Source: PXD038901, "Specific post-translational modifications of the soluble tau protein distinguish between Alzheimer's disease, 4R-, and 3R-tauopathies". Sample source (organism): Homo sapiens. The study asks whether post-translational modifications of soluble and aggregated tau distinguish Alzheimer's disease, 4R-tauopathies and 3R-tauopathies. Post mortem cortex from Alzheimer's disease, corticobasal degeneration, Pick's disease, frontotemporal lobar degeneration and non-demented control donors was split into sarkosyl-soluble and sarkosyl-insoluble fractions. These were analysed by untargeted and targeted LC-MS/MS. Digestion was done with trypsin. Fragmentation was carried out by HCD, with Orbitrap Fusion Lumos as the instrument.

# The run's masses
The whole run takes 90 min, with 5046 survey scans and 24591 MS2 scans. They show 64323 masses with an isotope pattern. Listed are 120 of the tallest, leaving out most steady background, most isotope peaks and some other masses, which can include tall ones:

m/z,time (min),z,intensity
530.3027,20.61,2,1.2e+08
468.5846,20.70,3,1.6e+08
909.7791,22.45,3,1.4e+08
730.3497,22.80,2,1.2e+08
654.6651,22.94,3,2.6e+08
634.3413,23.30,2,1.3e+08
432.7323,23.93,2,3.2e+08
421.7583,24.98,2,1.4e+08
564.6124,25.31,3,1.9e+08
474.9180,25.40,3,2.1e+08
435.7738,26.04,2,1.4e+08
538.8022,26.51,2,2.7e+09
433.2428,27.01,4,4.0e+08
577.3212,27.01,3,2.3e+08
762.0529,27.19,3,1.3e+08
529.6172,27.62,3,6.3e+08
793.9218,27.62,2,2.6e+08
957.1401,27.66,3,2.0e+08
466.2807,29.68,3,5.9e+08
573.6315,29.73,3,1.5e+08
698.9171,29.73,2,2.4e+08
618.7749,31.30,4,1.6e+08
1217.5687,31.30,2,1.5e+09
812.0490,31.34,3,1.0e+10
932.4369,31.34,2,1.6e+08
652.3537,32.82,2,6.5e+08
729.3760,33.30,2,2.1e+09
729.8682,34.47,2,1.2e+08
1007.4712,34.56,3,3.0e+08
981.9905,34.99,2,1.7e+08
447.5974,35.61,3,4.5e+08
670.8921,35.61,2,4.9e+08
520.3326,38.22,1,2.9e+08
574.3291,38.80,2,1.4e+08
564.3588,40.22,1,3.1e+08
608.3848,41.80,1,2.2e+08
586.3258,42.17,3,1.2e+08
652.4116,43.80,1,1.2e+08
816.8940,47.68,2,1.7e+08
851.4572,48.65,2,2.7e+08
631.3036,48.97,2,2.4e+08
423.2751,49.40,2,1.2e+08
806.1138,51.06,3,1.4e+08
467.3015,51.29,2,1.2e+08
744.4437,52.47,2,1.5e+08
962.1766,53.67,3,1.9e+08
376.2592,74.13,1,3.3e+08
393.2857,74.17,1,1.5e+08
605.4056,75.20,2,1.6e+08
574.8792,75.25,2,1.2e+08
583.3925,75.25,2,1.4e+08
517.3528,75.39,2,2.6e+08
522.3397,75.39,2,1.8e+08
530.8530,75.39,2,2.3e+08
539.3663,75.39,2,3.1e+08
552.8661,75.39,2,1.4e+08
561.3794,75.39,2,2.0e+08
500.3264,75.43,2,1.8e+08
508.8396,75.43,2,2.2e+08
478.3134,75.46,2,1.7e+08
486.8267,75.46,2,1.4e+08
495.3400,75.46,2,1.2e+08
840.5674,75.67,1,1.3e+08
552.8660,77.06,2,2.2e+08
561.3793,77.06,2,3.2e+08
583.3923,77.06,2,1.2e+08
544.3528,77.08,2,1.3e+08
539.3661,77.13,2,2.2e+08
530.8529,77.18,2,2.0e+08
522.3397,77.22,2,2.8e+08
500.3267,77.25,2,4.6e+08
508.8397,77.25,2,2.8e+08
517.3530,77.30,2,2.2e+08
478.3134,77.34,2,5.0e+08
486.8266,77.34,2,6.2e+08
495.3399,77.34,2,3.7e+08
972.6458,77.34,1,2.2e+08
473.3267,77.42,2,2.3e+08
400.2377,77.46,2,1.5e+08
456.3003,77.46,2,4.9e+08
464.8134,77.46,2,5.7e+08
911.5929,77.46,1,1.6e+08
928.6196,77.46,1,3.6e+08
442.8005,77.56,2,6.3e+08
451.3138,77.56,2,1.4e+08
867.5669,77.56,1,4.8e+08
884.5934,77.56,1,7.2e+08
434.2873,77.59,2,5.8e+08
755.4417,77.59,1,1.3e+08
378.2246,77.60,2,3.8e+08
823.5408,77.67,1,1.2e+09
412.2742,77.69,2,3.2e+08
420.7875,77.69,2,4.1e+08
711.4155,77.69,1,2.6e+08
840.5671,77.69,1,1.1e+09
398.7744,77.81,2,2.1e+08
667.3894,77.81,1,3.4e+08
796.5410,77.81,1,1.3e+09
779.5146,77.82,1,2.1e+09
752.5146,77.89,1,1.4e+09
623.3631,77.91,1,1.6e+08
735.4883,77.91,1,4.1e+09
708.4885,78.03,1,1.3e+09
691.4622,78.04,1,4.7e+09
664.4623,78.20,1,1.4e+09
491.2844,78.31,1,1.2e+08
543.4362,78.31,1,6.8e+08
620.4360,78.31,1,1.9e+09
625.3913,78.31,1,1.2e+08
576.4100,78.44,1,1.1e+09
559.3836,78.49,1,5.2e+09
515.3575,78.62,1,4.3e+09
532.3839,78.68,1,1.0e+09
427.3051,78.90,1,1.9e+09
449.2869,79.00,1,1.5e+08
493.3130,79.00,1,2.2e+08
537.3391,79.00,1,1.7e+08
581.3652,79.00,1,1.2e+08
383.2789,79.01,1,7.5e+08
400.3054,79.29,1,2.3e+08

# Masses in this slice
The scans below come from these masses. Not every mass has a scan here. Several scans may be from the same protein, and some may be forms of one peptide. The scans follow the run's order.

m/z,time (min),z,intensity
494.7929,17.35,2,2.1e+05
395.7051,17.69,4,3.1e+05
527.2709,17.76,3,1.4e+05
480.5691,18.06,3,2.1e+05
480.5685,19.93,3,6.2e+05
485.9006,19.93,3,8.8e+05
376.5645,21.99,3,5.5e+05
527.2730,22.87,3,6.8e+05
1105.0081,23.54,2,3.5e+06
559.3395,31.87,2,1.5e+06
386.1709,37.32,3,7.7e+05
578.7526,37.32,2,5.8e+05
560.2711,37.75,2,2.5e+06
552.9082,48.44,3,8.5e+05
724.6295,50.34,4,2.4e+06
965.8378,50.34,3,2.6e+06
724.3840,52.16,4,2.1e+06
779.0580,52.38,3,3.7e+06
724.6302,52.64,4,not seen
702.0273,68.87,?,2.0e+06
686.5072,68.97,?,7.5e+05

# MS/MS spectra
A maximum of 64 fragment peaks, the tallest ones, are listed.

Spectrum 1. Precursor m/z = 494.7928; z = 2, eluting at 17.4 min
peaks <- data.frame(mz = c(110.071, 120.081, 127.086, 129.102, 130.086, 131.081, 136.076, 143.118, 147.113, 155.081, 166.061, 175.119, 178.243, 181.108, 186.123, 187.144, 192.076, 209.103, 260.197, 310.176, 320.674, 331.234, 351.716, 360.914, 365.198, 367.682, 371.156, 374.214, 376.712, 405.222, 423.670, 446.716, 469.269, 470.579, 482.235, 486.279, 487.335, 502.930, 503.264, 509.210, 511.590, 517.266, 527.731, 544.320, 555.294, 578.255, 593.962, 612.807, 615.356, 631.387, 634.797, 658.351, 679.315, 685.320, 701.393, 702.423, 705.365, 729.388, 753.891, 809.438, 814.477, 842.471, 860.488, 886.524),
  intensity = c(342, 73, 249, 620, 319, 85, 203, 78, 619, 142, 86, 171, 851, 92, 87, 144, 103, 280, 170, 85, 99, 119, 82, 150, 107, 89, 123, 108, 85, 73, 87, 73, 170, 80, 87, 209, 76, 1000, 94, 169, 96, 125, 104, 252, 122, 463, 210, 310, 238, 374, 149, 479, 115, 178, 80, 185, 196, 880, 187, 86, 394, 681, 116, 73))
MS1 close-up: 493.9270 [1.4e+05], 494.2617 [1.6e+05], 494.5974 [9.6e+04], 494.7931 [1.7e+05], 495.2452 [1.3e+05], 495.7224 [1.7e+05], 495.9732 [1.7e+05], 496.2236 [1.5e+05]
Possible sequences: {"RITASEALK": 0.90}
Protein: Calcium/calmodulin-dependent protein kinase type II subunit delta (CAMK2D, Q13557)
Explained peaks: y1 147.113, y2 260.197, y3 331.234, b6 658.351, b7 729.388, b7^2 365.198, b8 842.471, y1-H2O 129.102, y1-NH3 130.086, b6-H2O^2 320.674, a7 701.393, a8 814.477, parent-NH3^2 486.279

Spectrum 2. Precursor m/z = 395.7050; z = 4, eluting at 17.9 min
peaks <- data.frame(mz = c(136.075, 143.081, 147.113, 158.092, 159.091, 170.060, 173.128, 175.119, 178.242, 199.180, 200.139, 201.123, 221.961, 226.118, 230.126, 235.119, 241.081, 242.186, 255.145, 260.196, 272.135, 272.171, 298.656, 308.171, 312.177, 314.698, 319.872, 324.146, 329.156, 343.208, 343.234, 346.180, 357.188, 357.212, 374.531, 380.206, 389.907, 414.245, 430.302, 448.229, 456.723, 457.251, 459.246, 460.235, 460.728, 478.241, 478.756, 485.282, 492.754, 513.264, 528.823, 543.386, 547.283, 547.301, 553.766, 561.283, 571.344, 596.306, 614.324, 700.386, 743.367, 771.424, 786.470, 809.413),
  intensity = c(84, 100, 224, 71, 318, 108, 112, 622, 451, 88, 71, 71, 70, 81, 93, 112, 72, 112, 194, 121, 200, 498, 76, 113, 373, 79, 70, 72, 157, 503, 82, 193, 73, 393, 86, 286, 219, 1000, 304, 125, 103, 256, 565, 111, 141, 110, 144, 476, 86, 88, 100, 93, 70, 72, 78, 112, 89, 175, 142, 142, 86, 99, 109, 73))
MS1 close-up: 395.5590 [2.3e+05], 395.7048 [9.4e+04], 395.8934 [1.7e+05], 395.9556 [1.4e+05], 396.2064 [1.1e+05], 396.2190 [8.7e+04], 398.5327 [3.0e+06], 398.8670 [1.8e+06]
Possible sequences: {"RDGKWQNVHFHR": 0.99}
Protein: Calcium/calmodulin-dependent protein kinase type II subunit delta (CAMK2D, Q13557)
Explained peaks: y1 175.119, y2 312.177, y3 459.246, y3^2 230.126, y4 596.306, y4^2 298.656, y6 809.413, b2 272.135, b3 329.156, b4 457.251, b8^2 492.754, b9^2 561.283, y1-NH3 158.092, y7-NH3^2 460.728, y8-NH3^2 553.766, imm W 159.091
Another precursor seems to contribute: LKTVEEAAAPR [z=3] - b2 242.186, y2 272.171, y3 343.208, b3 343.234, y4 414.245, y5 485.282, b5 571.344, y6 614.324, b6 700.386, y7 743.367, b7 771.424

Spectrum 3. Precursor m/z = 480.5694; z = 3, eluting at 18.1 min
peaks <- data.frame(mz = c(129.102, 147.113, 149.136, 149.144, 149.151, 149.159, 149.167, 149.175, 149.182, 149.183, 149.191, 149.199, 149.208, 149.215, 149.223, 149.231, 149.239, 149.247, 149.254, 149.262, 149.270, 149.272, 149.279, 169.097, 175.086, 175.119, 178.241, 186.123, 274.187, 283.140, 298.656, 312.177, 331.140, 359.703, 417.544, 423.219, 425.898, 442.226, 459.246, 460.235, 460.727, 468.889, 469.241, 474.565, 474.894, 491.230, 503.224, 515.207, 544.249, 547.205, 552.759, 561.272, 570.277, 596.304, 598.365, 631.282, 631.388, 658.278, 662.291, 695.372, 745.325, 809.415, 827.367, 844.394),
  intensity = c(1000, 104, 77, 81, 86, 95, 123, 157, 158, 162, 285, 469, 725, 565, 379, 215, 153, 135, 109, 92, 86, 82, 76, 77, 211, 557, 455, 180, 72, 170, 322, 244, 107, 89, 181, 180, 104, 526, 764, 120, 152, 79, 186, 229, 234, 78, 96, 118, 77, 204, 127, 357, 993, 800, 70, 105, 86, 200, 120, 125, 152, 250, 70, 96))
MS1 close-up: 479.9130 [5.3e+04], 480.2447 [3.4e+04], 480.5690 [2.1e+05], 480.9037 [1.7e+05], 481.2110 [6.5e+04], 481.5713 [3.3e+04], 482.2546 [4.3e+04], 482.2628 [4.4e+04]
Relative to scan 2, this peptide measures about 140.10 Da lighter. Recurring here: that scan's y1, y2, y3, y4, y4^2 and y6. Shifted by that mass, divided by the ion's charge: scan 2's b9^2 to 491.230 (b8^2 here).
Possible sequences: {"DGKW(+15.99)QNVHFHR": 0.90}
Protein: Calcium/calmodulin-dependent protein kinase type II subunit delta (CAMK2D, Q13557)
Explained peaks: y1 175.119, y2 312.177, y3 459.246, y4 596.304, y4^2 298.656, y5 695.372, y6 809.415, y7^2 469.241, y8^2 570.277, y9^3 423.219, y10^3 442.226, b4 503.224, b5 631.282, b6 745.325, b7 844.394, b8^2 491.230, y7-NH3^2 460.727, b3-H2O 283.140, b7-NH3 827.367, parent-H2O^3 474.565, parent-NH3^3 474.894, internal GK 186.123, internal W(+15.99)Q 331.140, internal W(+15.99)QNV 544.249

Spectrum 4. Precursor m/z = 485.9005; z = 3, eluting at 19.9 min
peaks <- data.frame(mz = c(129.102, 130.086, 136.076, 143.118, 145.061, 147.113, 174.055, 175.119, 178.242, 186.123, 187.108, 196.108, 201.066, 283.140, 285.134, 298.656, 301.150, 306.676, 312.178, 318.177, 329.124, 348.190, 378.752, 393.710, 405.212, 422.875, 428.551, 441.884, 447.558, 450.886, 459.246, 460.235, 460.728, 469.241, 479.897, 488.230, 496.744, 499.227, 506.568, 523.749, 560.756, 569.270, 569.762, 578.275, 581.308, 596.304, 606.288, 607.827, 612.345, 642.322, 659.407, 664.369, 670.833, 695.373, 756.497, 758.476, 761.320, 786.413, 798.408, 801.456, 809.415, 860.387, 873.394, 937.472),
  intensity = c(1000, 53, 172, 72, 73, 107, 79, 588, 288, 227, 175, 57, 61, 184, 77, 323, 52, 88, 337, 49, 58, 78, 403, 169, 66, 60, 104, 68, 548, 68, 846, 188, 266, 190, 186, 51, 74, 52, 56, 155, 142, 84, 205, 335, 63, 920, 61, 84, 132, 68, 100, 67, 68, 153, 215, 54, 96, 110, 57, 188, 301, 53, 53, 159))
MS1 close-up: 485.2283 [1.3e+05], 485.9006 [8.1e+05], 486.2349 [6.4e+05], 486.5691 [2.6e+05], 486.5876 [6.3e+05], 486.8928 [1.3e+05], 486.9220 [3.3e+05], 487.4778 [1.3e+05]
Against scan 3, this peptide measures about 15.99 Da heavier. Shared peaks include that scan's y1, y2, y3, y4, y4^2, y5, y6 and y7^2. Moved by the same mass, divided by the ion's charge: scan 3's b6 to 761.320, b7 to 860.387, b8^2 to 499.227, y8^2 to 578.275, y9^3 to 428.551.
Possible sequences: {"DGKW(+31.99)QNVHFHR": 0.90}
Protein: Calcium/calmodulin-dependent protein kinase type II subunit delta (CAMK2D, Q13557)
Explained peaks: y1 175.119, y2 312.178, y3 459.246, y4 596.304, y4^2 298.656, y5 695.373, y5^2 348.190, y6 809.415, y6^2 405.212, y7 937.472, y7^2 469.241, y8^2 578.275, y9^2 642.322, y9^3 428.551, y10^2 670.833, y10^3 447.558, b3 301.150, b6 761.320, b7 860.387, b8^2 499.227, y7-NH3^2 460.728, y8-NH3^2 569.762, b3-H2O 283.140, a2 145.061, parent-H2O^3 479.897, internal GK 186.123, internal HF 285.134

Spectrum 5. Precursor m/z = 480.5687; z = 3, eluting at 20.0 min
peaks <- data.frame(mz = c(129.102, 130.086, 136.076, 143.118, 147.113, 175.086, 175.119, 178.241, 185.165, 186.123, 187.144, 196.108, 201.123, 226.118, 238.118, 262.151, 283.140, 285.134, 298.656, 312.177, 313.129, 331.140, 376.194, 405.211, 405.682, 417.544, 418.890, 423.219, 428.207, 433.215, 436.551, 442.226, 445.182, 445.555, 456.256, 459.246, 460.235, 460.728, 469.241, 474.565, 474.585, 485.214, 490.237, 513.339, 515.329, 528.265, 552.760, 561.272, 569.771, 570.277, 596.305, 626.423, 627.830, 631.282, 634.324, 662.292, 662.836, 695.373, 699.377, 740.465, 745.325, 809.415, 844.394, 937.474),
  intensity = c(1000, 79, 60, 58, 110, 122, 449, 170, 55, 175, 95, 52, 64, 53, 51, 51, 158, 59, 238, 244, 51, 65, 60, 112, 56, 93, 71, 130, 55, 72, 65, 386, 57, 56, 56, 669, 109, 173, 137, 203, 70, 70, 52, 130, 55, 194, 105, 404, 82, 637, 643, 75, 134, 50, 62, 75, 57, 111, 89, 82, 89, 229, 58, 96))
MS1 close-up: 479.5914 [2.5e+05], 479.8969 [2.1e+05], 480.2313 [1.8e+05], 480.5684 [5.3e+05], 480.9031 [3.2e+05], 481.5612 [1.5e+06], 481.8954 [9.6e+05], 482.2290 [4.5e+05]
Same precursor as scan 3, but 2 min later. Shared peaks include scan 3's y4, y4^2, y5, y6, y7^2, y8^2, y9^3 and y10^3.
Possible sequences: {"DGKW(+15.99)QNVHFHR": 0.90}
Protein: Calcium/calmodulin-dependent protein kinase type II subunit delta (CAMK2D, Q13557)
Explained peaks: y1 175.119, y2 312.177, y3 459.246, y4 596.305, y4^2 298.656, y5 695.373, y6 809.415, y6^2 405.211, y7 937.474, y7^2 469.241, y8^2 570.277, y9^2 634.324, y9^3 423.219, y10^2 662.836, y10^3 442.226, b5 631.282, b6 745.325, b7 844.394, y7-NH3^2 460.728, b3-H2O 283.140, b4-H2O 485.214, parent-H2O^3 474.565, internal GK 186.123, internal HF 285.134, internal W(+15.99)Q 331.140, internal W(+15.99)QN 445.182

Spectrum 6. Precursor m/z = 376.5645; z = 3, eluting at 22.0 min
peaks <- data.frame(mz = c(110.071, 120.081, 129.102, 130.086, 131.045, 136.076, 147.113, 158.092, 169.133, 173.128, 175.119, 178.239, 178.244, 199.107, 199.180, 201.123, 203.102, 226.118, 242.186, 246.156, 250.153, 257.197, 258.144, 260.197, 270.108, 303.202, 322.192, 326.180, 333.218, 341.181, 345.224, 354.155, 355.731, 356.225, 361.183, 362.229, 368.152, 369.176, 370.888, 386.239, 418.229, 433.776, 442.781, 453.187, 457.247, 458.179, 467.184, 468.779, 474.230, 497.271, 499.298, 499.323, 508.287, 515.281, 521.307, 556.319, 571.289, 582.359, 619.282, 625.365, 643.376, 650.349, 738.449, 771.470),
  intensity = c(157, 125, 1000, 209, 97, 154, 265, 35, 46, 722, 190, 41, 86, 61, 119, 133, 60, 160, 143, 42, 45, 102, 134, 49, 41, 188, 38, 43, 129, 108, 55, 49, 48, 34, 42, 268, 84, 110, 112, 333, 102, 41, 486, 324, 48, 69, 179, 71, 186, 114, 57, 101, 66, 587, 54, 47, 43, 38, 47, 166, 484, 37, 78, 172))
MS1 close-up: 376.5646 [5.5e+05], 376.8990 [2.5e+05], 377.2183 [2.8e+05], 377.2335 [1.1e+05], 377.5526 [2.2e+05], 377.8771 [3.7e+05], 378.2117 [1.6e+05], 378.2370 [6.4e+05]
Possible sequences: {"(+43.01)-SLLKKPDGVK": 0.90}
Protein: Calcium/calmodulin-dependent protein kinase type II subunit delta (CAMK2D, Q13557)
Explained peaks: y1 147.113, y3 303.202, y4 418.229, y5 515.281, y5^2 258.144, y6 643.376, y6^2 322.192, y7 771.470, y7^2 386.239, y8^2 442.781, y9^2 499.323, y9^3 333.218, b1 131.045, b6^2 355.731, y1-H2O 129.102, y1-NH3 130.086, y5-H2O 497.271, y6-H2O 625.365, y8-H2O^2 433.776, b2-H2O 226.118, parent-NH3^3 370.888, internal LK 242.186, internal KK 257.197, internal PDG 270.108, internal KPD 341.181, internal PDGV 369.176

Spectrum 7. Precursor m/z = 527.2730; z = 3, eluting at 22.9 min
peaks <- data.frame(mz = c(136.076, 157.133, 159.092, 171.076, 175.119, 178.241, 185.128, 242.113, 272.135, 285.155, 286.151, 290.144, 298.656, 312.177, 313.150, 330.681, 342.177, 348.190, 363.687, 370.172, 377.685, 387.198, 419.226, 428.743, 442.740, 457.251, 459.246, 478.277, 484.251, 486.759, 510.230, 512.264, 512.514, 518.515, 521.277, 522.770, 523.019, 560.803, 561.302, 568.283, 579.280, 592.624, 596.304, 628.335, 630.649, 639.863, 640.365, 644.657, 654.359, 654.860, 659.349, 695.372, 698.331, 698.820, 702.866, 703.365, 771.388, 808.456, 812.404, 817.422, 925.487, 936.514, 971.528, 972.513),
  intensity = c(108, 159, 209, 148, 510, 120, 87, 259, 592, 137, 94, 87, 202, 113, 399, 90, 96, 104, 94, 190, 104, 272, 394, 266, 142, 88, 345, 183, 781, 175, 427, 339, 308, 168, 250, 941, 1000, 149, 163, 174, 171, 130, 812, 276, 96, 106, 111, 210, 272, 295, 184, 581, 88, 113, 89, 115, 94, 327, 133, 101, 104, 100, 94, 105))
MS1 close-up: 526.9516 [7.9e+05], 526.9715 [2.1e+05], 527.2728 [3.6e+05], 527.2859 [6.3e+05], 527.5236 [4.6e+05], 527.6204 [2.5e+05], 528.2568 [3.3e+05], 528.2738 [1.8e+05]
Same neutral mass as scan 2, in a different charge state, but 5 min later. The peaks in common include that scan's b2, b4, y1, y2, y3, y4 and y4^2.
Possible sequences: {"RDGKWQNVHFHR": 0.99}
Protein: Calcium/calmodulin-dependent protein kinase type II subunit delta (CAMK2D, Q13557)
Explained peaks: y1 175.119, y2 312.177, y3 459.246, y4 596.304, y4^2 298.656, y5 695.372, y5^2 348.190, b2 272.135, b4 457.251, b6 771.388, y4-NH3 579.280, y4-NH3^2 290.144, b6-NH3^2 377.685, internal QNV 342.177, imm W 159.092

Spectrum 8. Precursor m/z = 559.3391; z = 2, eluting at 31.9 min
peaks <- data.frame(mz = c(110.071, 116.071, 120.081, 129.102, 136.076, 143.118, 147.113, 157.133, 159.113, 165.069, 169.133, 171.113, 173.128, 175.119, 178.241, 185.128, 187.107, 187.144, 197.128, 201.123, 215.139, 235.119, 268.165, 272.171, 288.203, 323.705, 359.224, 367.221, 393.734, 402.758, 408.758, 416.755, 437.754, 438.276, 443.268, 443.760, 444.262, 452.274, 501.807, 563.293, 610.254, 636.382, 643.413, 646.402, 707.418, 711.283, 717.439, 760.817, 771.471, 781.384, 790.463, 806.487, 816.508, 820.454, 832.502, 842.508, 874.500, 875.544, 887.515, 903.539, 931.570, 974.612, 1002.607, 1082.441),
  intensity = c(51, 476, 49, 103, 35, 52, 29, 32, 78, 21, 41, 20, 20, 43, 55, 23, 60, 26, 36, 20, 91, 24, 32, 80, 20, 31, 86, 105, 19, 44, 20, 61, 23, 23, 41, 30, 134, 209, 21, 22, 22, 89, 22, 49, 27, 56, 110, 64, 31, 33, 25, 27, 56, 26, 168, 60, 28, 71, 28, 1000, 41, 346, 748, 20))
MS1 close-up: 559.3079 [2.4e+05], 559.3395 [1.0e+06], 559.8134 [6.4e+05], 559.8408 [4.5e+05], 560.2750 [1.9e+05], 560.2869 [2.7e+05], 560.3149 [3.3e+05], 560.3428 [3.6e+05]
Possible sequences: {"LTLM(+15.99)LLELR": 0.85, "anything else": 0.15}
Protein: Pericentrin (PCNT, O95613)
Explained peaks: y1 175.119, y2 288.203, y5 643.413, y7 903.539, y7^2 452.274, b2 215.139, y7-H2O^2 443.268, y7-NH3^2 443.760, b2-H2O 197.128, a2 187.144

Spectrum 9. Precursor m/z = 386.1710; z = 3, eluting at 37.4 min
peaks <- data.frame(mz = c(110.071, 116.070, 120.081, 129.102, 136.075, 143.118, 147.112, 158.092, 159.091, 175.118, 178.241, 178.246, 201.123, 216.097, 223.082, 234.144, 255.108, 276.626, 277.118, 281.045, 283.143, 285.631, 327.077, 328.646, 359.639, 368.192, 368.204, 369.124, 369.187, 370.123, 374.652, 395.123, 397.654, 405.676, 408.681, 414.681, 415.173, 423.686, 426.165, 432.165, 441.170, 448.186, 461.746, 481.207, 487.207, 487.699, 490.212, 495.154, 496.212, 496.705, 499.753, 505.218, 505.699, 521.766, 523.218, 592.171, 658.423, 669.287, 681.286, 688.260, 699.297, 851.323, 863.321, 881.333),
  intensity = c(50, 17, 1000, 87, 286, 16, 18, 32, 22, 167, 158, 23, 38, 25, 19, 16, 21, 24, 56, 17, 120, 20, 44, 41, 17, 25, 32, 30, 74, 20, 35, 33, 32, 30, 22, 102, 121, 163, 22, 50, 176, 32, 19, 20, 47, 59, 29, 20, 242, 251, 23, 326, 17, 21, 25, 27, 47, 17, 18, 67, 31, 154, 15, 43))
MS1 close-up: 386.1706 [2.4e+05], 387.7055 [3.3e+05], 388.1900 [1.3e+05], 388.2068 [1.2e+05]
Possible sequences: {"FYFENALSK and a calcium ion in place of two protons (+37.947 Da), position not fixed by the fragments": 0.90}
Protein: Calcium/calmodulin-dependent protein kinase type II subunit delta (CAMK2D, Q13557)
Explained peaks: y1 147.112, y2 234.144, y6 699.297, y7^2 423.686, y8^2 505.218, y1-H2O 129.102, y4-NH3^2 201.123, y6-H2O 681.286, y7-H2O^2 414.681, y7-NH3^2 415.173, y8-H2O^2 496.212, y8-NH3^2 496.705, a2 283.143, internal YFE(+37.95)N 592.171, imm F 120.081, imm Y 136.075

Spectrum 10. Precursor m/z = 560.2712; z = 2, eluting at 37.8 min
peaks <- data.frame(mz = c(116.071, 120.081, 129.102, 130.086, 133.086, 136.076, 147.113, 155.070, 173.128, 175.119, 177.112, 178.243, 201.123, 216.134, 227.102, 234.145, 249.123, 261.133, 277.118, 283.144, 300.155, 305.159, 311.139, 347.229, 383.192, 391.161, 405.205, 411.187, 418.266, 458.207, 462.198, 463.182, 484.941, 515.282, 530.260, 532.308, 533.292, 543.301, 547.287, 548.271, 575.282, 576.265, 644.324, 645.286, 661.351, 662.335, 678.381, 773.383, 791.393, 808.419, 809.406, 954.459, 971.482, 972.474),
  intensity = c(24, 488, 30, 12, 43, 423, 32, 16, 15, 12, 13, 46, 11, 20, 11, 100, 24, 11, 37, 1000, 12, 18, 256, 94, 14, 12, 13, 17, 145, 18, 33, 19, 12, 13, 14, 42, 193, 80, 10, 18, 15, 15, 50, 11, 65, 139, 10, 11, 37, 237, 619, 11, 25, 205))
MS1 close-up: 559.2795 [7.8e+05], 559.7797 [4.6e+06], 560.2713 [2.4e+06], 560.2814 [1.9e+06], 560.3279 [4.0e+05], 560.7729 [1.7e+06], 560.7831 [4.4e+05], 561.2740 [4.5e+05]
Against scan 9, the neutral mass is about 36.96 Da lighter. The peaks in common include that scan's y1 and y2. Shifted by that mass, divided by the ion's charge: scan 9's y6 to 662.335, y7^2 to 405.205.
Possible sequences: {"FYFEN(+0.98)ALSK": 0.98}
Protein: Calcium/calmodulin-dependent protein kinase type II subunit delta (CAMK2D, Q13557)
Explained peaks: y1 147.113, y2 234.145, y3 347.229, y4 418.266, y5 533.292, y6 662.335, y7 809.406, y7^2 405.205, y8 972.474, b2 311.139, b3 458.207, y1-H2O 129.102, y1-NH3 130.086, y2-H2O 216.134, y4-NH3^2 201.123, y5-H2O 515.282, y6-H2O 644.324, y7-H2O 791.393, y8-H2O 954.459, a2 283.144, internal FE-CO 249.123, internal FE 277.118, internal N(+0.98)AL 300.155, internal FEN(+0.98)A 463.182, imm F 120.081, imm Y 136.076

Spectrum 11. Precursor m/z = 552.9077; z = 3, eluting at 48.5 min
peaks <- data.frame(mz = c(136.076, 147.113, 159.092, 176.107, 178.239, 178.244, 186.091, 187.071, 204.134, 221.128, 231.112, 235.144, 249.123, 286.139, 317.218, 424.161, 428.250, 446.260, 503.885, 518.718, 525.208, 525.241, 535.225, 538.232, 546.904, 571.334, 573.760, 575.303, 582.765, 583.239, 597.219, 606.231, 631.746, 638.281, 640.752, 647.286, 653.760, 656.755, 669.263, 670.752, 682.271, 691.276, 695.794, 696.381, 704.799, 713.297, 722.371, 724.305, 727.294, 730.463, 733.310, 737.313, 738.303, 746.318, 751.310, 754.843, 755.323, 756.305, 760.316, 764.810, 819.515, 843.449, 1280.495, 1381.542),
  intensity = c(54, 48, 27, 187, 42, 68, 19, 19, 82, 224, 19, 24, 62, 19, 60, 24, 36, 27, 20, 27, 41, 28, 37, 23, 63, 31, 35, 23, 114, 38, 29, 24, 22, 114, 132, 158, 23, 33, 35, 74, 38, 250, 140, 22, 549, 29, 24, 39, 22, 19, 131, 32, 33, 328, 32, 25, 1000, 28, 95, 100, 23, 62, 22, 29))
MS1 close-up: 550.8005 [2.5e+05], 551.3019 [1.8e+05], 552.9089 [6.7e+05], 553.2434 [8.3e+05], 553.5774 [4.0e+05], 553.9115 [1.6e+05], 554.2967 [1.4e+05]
Possible sequences: {"FTDEYQLFEELGK with a calcium ion in place of two protons (+37.947 Da) (unlocalised)": 0.90}
Protein: Calcium/calmodulin-dependent protein kinase type II subunit delta (CAMK2D, Q13557)
Explained peaks: y1 147.113, y2 204.134, y3 317.218, y4 446.260, y5 575.303, y6 722.371, y10^2 647.286, y11^2 704.799, y12^2 755.323, y12^3 503.885, b2 249.123, y4-H2O 428.250, y10-H2O^2 638.281, y11-H2O^2 695.794, y12-H2O^2 746.318, b2-H2O 231.112, a2 221.128, parent-H2O^3 546.904, imm Y 136.076

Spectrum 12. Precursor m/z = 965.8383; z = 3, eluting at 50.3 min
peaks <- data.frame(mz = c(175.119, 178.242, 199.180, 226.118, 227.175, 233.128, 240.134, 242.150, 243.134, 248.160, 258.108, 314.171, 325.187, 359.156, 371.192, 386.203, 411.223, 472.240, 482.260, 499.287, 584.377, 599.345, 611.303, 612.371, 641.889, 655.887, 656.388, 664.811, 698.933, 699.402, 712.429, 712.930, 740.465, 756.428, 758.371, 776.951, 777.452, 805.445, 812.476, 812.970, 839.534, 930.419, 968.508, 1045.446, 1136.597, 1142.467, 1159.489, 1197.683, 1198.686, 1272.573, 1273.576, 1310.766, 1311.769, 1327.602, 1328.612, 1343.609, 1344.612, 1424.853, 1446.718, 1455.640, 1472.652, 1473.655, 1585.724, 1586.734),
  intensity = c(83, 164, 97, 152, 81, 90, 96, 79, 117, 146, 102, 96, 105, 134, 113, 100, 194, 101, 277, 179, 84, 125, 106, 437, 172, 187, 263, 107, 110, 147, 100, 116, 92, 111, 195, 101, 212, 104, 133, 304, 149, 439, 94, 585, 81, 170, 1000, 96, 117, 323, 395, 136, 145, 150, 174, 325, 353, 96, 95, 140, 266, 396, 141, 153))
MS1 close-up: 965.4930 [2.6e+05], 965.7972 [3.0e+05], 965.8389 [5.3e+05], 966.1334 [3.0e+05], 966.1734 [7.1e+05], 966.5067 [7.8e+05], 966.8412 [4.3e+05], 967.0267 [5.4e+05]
Possible sequences: {"KQEIIKVTEQLIEAINN(+0.98)GDFEAYTK": 0.99}
Protein: Calcium/calmodulin-dependent protein kinase type II subunit delta (CAMK2D, Q13557)
Explained peaks: y2 248.160, y3 411.223, y4 482.260, y5 611.303, y6 758.371, y8 930.419, y9 1045.446, y10 1159.489, y11 1272.573, y12 1343.609, y13 1472.652, y14 1585.724, b3 386.203, b4 499.287, b5 612.371, b6 740.465, b7 839.534, b10 1197.683, b10^2 599.345, b11 1310.766, b11^2 655.887, b12^2 712.429, b13^2 776.951, b14^2 812.476, y10-NH3 1142.467, b2-NH3 240.134, a5 584.377, internal II-CO 199.180, internal II 227.175, internal QL 242.150, internal EI 243.134, internal QE 258.108, internal IEA 314.171, internal TEQ 359.156, internal QEI 371.192, internal TEQL 472.240, b11^2 M+1 656.388, b12^2 M+1 712.930, b10 M+1 1198.686, y11 M+1 1273.576, b11 M+1 1311.769, y12 M+1 1344.612, y13 M+1 1473.655, y14 M+1 1586.734

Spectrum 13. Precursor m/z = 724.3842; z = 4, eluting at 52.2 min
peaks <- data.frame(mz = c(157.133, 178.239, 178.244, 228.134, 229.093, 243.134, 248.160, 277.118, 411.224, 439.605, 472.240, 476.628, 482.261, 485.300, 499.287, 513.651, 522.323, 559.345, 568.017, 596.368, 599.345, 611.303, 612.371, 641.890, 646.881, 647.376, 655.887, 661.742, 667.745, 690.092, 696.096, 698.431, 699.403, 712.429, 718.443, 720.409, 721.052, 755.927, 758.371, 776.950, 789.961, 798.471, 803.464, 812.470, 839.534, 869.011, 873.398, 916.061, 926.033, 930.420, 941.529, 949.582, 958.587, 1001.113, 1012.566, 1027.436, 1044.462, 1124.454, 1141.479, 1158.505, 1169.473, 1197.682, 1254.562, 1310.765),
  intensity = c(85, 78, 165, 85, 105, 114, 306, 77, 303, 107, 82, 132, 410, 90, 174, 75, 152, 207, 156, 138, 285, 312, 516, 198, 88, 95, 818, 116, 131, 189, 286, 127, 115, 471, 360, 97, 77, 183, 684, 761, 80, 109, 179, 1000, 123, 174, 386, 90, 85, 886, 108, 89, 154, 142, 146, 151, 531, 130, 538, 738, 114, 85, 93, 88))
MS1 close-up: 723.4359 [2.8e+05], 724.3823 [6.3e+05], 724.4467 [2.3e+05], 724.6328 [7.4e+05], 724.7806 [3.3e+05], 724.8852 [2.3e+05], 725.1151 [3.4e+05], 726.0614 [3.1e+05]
Relative to scan 12, the neutral mass is about 0.99 Da lighter. Recurring here: that scan's b13^2, b14^2, y2, y3, y4, y5, y6 and y8. Moved by the same mass: that scan's y9 to 1044.462, y10 to 1158.505.
Possible sequences: {"KQEIIKVTEQLIEAINNGDFEAYTK": 0.99}
Protein: Calcium/calmodulin-dependent protein kinase type II subunit delta (CAMK2D, Q13557)
Explained peaks: y2 248.160, y3 411.224, y4 482.261, y5 611.303, y6 758.371, y7 873.398, y8 930.420, y9 1044.462, y10 1158.505, b4 499.287, b5 612.371, b7 839.534, b10 1197.682, b10^2 599.345, b11 1310.765, b11^2 655.887, b12^2 712.429, b13^2 776.950, b14^2 812.470, b15^2 869.011, b16^2 926.033, y9-NH3 1027.436, y10-NH3 1141.479, y11-NH3 1254.562, b11-H2O^2 646.881, b11-NH3^2 647.376, b14-H2O^2 803.464, internal IN 228.134, internal NN 229.093, internal EI 243.134, internal FE 277.118, internal TEQL 472.240

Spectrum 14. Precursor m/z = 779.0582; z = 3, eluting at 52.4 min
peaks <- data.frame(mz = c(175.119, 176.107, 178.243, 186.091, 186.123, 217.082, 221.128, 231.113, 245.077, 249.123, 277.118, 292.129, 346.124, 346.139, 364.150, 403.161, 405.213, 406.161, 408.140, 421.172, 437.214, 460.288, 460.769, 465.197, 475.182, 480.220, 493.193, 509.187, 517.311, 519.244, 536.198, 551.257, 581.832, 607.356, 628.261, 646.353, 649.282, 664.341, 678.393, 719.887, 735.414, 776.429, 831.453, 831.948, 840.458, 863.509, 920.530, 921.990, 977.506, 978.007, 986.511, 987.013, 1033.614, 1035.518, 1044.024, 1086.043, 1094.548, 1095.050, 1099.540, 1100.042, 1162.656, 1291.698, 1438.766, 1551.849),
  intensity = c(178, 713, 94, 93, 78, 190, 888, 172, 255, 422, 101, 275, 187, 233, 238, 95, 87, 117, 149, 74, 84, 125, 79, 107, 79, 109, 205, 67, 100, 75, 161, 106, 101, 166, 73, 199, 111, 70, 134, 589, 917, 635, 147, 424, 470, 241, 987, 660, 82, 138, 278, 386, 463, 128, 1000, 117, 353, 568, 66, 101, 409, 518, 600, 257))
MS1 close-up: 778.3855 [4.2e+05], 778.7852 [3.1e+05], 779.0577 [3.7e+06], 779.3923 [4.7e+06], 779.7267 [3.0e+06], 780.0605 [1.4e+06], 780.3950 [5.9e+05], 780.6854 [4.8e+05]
Relative to scan 11, this peptide measures about 678.45 Da heavier. Shared peaks include scan 11's b2. Shifted by that mass, divided by the ion's charge: scan 11's y10^2 to 986.511 (y17^2 here), y11^2 to 1044.024 (y18^2 here), y12^2 to 1094.548 (y19^2 here).
Possible sequences: {"FTDEYQLFEELGKGAFSVVR": 0.99}
Protein: Calcium/calmodulin-dependent protein kinase type II subunit delta (CAMK2D, Q13557)
Explained peaks: y1 175.119, y4 460.288, y5 607.356, y6 678.393, y7 735.414, y8 863.509, y9 920.530, y9^2 460.769, y10 1033.614, y10^2 517.311, y11 1162.656, y11^2 581.832, y12 1291.698, y12^2 646.353, y13 1438.766, y13^2 719.887, y14 1551.849, y14^2 776.429, y15^2 840.458, y16^2 921.990, y17^2 986.511, y18^2 1044.024, y19^2 1094.548, b2 249.123, b3 364.150, b4 493.193, y15-H2O^2 831.453, y15-NH3^2 831.948, y17-H2O^2 977.506, y17-NH3^2 978.007, y18-NH3^2 1035.518, y19-NH3^2 1086.043, b2-H2O 231.113, b3-H2O 346.139, b4-H2O 475.182, a2 221.128, a4 465.197, internal GK 186.123, internal TD 217.082, internal DE 245.077, internal FE 277.118, internal YQ 292.129, internal TDE 346.124, internal EYQ-H2O 403.161, internal YQL 405.213, internal FEE 406.161, internal DEY 408.140, internal EYQ 421.172, internal TDEY 509.187, internal LFEE 519.244, internal DEYQ 536.198, y17^2 M+1 987.013, y19^2 M+1 1095.050

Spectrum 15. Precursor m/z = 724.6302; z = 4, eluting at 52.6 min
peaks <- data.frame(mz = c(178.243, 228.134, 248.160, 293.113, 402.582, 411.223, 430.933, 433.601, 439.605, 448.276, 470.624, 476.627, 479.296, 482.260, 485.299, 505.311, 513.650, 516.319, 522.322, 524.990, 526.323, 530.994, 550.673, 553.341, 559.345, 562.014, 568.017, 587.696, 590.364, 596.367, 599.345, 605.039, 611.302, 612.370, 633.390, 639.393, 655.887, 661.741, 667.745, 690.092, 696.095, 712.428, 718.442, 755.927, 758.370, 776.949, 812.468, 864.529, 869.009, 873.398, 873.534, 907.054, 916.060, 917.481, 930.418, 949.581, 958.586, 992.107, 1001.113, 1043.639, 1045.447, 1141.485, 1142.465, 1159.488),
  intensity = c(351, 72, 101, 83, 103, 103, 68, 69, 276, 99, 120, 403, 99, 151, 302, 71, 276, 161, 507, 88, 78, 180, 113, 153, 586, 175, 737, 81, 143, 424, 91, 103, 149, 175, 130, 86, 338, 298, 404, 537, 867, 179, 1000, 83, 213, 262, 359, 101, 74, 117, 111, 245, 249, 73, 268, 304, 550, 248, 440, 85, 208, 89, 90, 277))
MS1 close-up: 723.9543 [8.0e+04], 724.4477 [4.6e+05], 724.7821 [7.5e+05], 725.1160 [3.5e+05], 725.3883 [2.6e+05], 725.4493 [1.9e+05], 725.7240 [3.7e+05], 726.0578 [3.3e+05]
The same neutral mass as scan 12, at another charge, but 2 min later. Recurring here: that scan's y2, y3, y4, y5, y6, y8, y9 and y10.
Possible sequences: {"KQEIIKVTEQLIEAINN(+0.98)GDFEAYTK": 0.98}
Protein: Calcium/calmodulin-dependent protein kinase type II subunit delta (CAMK2D, Q13557)
Explained peaks: y2 248.160, y3 411.223, y4 482.260, y5 611.302, y6 758.370, y7 873.398, y8 930.418, y9 1045.447, y10 1159.488, b5 612.370, b10^2 599.345, b11^2 655.887, b12^2 712.428, b13^2 776.949, b14^2 812.468, b15^2 869.009, y10-H2O 1141.485, y10-NH3 1142.465

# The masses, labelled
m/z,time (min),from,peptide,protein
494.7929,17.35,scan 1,RITASEALK,CAMK2D
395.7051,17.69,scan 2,RDGKWQNVHFHR,CAMK2D
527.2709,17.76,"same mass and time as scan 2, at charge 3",RDGKWQNVHFHR,CAMK2D
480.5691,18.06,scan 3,DGKW(+15.99)QNVHFHR,CAMK2D
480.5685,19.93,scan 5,DGKW(+15.99)QNVHFHR,CAMK2D
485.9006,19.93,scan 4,DGKW(+31.99)QNVHFHR,CAMK2D
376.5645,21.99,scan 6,(+43.01)-SLLKKPDGVK,CAMK2D
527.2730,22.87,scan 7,RDGKWQNVHFHR,CAMK2D
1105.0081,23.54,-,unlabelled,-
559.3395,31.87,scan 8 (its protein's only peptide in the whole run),LTLM(+15.99)LLELR,PCNT (rests on one peptide)
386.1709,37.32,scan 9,FYFENALSK with a calcium ion in place of two protons (+37.947 Da); the site is not settled,CAMK2D
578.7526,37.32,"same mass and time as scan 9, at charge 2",FYFENALSK with a calcium ion in place of two protons (+37.947 Da) (unlocalised),CAMK2D
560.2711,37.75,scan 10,FYFEN(+0.98)ALSK,CAMK2D
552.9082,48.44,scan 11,FTDEYQLFEELGK + a calcium ion in place of two protons (+37.947 Da) (site open),CAMK2D
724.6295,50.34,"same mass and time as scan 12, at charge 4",KQEIIKVTEQLIEAINN(+0.98)GDFEAYTK,CAMK2D
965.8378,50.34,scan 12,KQEIIKVTEQLIEAINN(+0.98)GDFEAYTK,CAMK2D
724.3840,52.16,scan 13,KQEIIKVTEQLIEAINNGDFEAYTK,CAMK2D
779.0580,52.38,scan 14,FTDEYQLFEELGKGAFSVVR,CAMK2D
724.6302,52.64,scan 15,KQEIIKVTEQLIEAINN(+0.98)GDFEAYTK,CAMK2D
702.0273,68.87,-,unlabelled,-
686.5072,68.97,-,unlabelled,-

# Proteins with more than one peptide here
- Scans 1, 2, 3, 4, 5, 6, 7, 9, 10, 11, 12, 13, 14 and 15: 8 peptides of Calcium/calmodulin-dependent protein kinase type II subunit delta (CAMK2D, Q13557). These scans cover residues 10-29, 260-268, 319-328, 347-371, 397-405 and 458-469 of its 499 residues.